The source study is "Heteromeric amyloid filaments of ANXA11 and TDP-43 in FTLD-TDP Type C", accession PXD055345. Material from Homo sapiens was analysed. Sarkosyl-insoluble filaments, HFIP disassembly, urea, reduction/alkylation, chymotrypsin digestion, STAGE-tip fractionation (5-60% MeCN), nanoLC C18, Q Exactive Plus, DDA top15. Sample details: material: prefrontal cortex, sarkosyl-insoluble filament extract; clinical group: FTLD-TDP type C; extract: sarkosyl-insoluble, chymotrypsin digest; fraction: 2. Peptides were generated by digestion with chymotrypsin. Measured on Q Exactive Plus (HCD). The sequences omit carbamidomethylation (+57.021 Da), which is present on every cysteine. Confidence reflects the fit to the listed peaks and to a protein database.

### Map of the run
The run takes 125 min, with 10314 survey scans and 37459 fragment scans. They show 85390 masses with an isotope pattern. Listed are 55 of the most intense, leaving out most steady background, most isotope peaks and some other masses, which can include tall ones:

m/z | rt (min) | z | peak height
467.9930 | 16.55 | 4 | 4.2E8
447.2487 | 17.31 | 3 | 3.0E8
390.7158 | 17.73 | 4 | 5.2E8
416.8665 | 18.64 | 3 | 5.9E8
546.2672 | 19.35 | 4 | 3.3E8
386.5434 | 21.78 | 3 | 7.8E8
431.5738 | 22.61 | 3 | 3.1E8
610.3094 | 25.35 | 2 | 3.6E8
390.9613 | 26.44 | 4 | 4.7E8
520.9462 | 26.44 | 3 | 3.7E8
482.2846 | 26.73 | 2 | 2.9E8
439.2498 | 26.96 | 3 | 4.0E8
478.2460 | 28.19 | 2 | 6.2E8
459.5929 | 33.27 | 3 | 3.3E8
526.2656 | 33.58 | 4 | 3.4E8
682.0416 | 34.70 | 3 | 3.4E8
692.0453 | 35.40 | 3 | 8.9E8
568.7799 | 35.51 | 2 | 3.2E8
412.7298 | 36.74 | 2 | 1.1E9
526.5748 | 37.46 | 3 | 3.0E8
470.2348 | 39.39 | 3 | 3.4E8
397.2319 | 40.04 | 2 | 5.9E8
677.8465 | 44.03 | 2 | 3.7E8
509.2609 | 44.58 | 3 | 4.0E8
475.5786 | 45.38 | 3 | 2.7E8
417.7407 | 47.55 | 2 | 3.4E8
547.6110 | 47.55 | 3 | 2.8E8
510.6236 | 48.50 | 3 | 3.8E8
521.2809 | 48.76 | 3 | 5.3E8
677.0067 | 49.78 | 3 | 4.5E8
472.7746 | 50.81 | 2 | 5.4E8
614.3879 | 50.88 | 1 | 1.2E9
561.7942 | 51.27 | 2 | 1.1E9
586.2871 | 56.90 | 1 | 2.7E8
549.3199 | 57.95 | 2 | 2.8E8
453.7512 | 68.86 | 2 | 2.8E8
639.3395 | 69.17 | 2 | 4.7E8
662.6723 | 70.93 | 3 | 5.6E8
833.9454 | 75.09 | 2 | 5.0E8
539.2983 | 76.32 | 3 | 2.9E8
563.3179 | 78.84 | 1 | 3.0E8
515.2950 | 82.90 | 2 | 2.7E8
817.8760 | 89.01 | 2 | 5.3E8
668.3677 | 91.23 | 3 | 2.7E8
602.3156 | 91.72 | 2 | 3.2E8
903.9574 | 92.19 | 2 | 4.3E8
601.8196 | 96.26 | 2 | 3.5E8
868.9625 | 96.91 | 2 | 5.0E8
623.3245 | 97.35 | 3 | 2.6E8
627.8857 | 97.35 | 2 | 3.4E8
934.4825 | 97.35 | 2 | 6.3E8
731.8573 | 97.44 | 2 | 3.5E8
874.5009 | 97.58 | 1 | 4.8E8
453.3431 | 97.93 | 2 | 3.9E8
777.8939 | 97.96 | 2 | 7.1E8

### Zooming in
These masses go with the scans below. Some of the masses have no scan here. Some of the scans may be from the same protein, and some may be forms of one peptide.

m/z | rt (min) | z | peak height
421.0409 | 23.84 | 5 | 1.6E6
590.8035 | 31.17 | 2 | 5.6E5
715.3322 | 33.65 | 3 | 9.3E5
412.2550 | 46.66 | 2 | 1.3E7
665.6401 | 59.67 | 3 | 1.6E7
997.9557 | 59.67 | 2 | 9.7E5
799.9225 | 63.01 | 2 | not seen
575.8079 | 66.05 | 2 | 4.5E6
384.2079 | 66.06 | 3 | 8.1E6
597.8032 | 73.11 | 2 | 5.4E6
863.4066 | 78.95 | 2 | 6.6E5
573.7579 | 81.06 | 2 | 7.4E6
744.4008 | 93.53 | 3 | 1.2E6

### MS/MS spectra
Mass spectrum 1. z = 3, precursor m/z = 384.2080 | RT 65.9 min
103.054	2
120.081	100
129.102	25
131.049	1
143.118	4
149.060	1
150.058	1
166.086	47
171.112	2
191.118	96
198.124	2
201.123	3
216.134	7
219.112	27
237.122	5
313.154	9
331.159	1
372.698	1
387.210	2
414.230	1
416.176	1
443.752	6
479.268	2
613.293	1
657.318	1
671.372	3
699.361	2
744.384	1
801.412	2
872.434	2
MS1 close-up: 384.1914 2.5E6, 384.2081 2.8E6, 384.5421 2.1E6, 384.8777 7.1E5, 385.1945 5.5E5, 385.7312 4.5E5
Fragment annotation:
y1	166.086
y2	237.122
b2	216.134
b3	331.159
b7	744.384
b7++	372.698
b8	801.412
y2-H2O	219.112
b2-H2O	198.124
b3-H2O	313.154
b6-H2O	613.293
internal LG-CO	143.118
internal LG	171.112
internal N[Deamidated]GKD	416.176
F immonium	120.081
Match: SKN[Deamidated]GKDLGLAF
Match probability: 0.98
Close rivals: nothing close

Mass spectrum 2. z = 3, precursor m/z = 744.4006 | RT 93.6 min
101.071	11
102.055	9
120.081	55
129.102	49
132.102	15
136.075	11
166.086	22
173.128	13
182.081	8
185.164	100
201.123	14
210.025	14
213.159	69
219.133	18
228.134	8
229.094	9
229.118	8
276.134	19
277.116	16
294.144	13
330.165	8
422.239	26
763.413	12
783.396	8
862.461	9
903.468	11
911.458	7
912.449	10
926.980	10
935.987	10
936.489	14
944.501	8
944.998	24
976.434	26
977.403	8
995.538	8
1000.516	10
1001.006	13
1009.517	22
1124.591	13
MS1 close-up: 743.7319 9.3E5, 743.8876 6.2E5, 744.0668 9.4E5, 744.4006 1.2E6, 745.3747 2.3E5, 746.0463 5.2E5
Fragment annotation:
y1	166.086
y2	294.144
y3	422.239
y6	763.413
y16++	944.501
b2	213.159
b10	1124.591
y2-H2O	276.134
y2-NH3	277.116
y16-NH3++	935.987
a2	185.164
internal VE-CO	201.123
internal LN	228.134
internal NN	229.094
internal VE	229.118
Q immonium	101.071
E immonium	102.055
F immonium	120.081
y16-NH3++ M+1	936.489
y16++ M+1	944.998
Match: IVEPSRELAEQTLNNIKQF at M+2
Match probability: 0.85
Close rivals: something else 0.15

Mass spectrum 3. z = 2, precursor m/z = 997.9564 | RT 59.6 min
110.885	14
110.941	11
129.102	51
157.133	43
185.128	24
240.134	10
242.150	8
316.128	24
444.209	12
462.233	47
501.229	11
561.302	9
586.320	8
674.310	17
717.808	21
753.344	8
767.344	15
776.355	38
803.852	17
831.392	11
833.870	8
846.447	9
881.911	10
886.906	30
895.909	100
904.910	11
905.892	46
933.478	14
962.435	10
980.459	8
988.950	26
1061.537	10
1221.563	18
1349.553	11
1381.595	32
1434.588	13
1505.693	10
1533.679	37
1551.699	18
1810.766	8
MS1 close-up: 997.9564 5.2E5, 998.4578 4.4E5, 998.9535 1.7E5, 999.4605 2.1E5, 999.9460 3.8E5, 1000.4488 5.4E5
Fragment annotation:
y3	462.233
y4	561.302
y6	846.447
y7	933.478
y8	1061.537
y9	1221.563
y10	1381.595
y12	1551.699
y12++	776.355
y13++	833.870
y15	1810.766
y15++	905.892
y16++	962.435
b2	185.128
b3	242.150
b5	444.209
b6	501.229
b13++	717.808
b14	1533.679
b14++	767.344
b15++	831.392
b16++	895.909
y2-H2O	316.128
b16-H2O++	886.906
a2	157.133
precursor-H2O++	988.950
Match: AIGSDGLCCQSREVKEW
Match probability: 0.99
Close rivals: nothing close

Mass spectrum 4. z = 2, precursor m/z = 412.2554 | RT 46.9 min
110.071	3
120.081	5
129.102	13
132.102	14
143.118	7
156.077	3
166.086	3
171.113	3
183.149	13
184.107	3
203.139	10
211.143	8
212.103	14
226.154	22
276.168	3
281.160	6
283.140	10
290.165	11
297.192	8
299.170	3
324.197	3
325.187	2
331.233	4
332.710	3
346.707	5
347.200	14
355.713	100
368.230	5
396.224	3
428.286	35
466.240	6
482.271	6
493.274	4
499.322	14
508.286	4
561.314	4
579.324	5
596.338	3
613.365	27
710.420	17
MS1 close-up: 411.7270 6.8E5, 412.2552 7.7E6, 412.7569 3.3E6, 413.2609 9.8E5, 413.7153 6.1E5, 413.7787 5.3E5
Fragment annotation:
y1	132.102
y2	203.139
y3	331.233
y4	428.286
y5	499.322
y6	613.365
y7	710.420
y7++	355.713
b2	211.143
b3	325.187
b4	396.224
b5	493.274
b7++	346.707
y6-NH3	596.338
y7-NH3++	347.200
a2	183.149
a3	297.192
a4	368.230
internal PN-CO	184.107
internal PN	212.103
internal PK	226.154
internal PNA	283.140
internal PNAPK	508.286
internal PNAPKA	579.324
Match: LPNAPKAL
Match probability: 0.99
Close rivals: nothing close

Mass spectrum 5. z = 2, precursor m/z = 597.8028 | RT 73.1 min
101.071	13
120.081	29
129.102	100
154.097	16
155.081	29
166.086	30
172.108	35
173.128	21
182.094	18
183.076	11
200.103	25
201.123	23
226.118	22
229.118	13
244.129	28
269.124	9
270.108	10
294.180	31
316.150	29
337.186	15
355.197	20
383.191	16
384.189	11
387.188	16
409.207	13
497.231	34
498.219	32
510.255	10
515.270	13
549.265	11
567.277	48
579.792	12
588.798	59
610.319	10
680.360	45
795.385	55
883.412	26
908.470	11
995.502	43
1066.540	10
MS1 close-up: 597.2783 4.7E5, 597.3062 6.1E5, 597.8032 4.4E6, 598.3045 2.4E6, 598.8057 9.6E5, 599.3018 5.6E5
Fragment annotation:
y1	166.086
y2	294.180
y3	409.207
y4	510.255
y5	567.277
y6	680.360
y7	795.385
y8	908.470
y9	995.502
y10	1066.540
b2	200.103
y5-H2O	549.265
b2-H2O	182.094
b2-NH3	183.076
b3-H2O	269.124
b3-NH3	270.108
b4-NH3	383.191
b5-H2O	497.231
b5-NH3	498.219
b6-H2O	610.319
b9-H2O	883.412
a1	101.071
a2	172.108
precursor-H2O++	588.798
internal SL-CO	173.128
internal SL	201.123
internal LD	229.118
internal DK	244.129
internal SLD	316.150
internal ASLD	387.188
F immonium	120.081
Match: QASLDLGTDKF
Match probability: 0.99
Close rivals: nothing close

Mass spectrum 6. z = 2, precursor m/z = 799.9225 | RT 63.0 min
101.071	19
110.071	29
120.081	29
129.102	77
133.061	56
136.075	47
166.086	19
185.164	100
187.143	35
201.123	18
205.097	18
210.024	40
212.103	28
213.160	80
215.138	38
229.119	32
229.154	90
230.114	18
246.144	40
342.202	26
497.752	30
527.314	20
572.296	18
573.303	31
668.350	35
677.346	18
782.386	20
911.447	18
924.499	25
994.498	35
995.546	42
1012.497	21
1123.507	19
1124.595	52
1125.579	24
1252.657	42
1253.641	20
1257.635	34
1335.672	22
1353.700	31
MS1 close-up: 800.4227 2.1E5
Fragment annotation:
y1	133.061
y2	246.144
y11	1257.635
b2	213.160
b3	342.202
b9	995.546
b10	1124.595
b11	1252.657
b12	1353.700
b12++	677.346
y2-NH3	229.119
b12-H2O++	668.350
a2	185.164
internal TL-CO	187.143
internal QT-H2O	212.103
internal TL	215.138
internal QT	230.114
Q immonium	101.071
Match: IVEPSRELAEQTLN
Match probability: 0.99
Close rivals: nothing close

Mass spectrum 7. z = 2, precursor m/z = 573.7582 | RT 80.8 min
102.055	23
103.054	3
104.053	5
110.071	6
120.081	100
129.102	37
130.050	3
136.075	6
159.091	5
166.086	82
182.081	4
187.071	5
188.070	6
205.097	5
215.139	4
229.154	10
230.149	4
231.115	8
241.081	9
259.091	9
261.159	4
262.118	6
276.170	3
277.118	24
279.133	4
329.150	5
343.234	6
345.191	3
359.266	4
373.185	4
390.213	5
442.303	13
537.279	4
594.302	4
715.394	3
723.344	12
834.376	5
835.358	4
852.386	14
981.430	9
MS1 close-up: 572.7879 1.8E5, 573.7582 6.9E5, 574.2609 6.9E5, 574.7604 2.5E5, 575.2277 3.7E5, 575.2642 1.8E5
Fragment annotation:
y1	166.086
b2	276.170
b3	390.213
b4	537.279
b5	594.302
b6	723.344
b7	852.386
b8	981.430
y2-H2O	277.118
b3-NH3	373.185
b7-H2O	834.376
b7-NH3	835.358
internal GE	187.071
internal FG	205.097
internal EE-H2O	241.081
internal EE	259.091
internal FN	262.118
E immonium	102.055
F immonium	120.081
Match: KFNFGEEEF
Match probability: 0.99
Close rivals: nothing close

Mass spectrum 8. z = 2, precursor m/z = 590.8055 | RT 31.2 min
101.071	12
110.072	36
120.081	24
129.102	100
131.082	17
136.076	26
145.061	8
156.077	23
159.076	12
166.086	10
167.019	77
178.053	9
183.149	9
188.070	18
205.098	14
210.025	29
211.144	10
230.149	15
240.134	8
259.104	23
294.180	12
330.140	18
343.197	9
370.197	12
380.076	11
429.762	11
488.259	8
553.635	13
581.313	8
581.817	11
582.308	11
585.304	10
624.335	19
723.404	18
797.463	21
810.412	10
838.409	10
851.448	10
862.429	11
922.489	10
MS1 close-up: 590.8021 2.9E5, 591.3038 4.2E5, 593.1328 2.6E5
Fragment annotation:
y1	166.086
y2	294.180
y5	624.335
y6	723.404
y8	922.489
b2	145.061
b3	259.104
b4	330.140
Q immonium	101.071
F immonium	120.081
Match: SGNAQVTQTKF
Match probability: 0.90
Close rivals: nothing close

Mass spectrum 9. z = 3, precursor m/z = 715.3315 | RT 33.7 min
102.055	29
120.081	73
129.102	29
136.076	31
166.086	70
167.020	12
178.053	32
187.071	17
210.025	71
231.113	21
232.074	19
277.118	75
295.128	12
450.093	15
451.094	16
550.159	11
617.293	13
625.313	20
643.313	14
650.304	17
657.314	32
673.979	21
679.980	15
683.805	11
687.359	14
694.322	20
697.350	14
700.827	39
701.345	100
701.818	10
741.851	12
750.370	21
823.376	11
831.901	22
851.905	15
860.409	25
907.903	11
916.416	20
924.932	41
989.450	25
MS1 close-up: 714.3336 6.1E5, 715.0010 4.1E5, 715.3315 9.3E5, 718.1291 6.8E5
Fragment annotation:
y1	166.086
y2	295.128
b14++	750.370
b15++	831.901
b16++	860.409
b17++	924.932
b18++	989.450
y2-H2O	277.118
b14-NH3++	741.851
b16-NH3++	851.905
b17-NH3++	916.416
internal GE	187.071
E immonium	102.055
F immonium	120.081
Y immonium	136.076
Match: GGTGKKSHNKQFDNYGEEF at M+1
Match probability: 0.90
Close rivals: nothing close

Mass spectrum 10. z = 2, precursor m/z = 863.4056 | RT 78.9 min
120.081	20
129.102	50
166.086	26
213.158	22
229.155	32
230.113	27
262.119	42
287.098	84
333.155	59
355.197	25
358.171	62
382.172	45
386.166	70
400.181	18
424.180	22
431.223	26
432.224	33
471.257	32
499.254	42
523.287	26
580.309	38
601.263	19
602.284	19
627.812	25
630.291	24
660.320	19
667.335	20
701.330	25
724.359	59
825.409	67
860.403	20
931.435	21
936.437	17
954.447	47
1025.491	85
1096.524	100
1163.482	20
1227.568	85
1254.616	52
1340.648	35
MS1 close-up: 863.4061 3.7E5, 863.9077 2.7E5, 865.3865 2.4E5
Fragment annotation:
y1	166.086
y5	523.287
y6	580.309
y7	667.335
y8	724.359
y9	825.409
y10	954.447
y11	1025.491
y12	1096.524
y13	1227.568
y14	1340.648
b4	287.098
b5	386.166
b6	499.254
b7	630.291
b8	701.330
y10-H2O	936.437
a5	358.171
a6	471.257
internal VL	213.158
internal TGA	230.113
F immonium	120.081
Match: GGGDVLMAAETGSGKTGAF
Match probability: 0.99
Close rivals: nothing close

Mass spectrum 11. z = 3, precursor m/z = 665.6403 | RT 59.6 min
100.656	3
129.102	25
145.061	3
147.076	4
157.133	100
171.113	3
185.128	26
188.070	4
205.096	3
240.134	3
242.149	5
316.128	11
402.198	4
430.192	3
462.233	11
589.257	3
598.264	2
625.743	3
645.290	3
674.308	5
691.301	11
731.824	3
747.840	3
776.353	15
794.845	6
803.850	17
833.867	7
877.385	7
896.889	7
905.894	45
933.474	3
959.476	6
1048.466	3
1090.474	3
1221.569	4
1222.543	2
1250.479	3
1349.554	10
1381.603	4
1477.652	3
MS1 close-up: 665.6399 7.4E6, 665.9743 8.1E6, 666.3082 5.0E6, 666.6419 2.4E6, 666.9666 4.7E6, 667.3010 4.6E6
Same neutral mass as scan 3, in a different charge state and at about the same time. Recurring here: scan 3's b3, y3, y7, y9, y10, y12++, y13++ and y15++.
Fragment annotation:
y1	205.096
y3	462.233
y7	933.474
y9	1221.569
y10	1381.603
y10++	691.301
y11++	747.840
y12++	776.353
y13++	833.867
y14++	877.385
y15++	905.894
b2	185.128
b3	242.149
y2-H2O	316.128
y11-NH3	1477.652
y15-H2O++	896.889
a2	157.133
internal GS	145.061
internal IG	171.113
Match: AIGSDGLCCQSREVKEW
Match probability: 0.99
Close rivals: nothing close

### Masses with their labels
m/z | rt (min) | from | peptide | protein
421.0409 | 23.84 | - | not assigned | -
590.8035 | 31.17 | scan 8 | SGNAQVTQTKF | DDX1
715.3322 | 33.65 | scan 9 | GGTGKKSHNKQFDNYGEEF at M+1 | DDX1
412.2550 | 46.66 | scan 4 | LPNAPKAL | DDX1
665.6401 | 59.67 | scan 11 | AIGSDGLCCQSREVKEW | DDX1
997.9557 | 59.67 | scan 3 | AIGSDGLCCQSREVKEW | DDX1
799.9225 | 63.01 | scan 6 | IVEPSRELAEQTLN | DDX1
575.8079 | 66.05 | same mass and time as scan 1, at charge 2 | SKN[Deamidated]GKDLGLAF | DDX1
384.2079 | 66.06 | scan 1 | SKN[Deamidated]GKDLGLAF | DDX1
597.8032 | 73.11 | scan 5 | QASLDLGTDKF | DDX1
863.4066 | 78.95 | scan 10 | GGGDVLMAAETGSGKTGAF | DDX1
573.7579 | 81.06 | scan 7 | KFNFGEEEF | DDX1
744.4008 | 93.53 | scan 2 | IVEPSRELAEQTLNNIKQF at M+2 | DDX1

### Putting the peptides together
- Scans 1, 2, 3, 4, 5, 6, 7, 8, 9, 10 and 11: 10 peptides of ATP-dependent RNA helicase DDX1 (DDX1, Q92499). These scans cover residues 38-56, 103-119, 153-163, 168-186, 206-216, 239-247 and 272-309 of its 740 residues.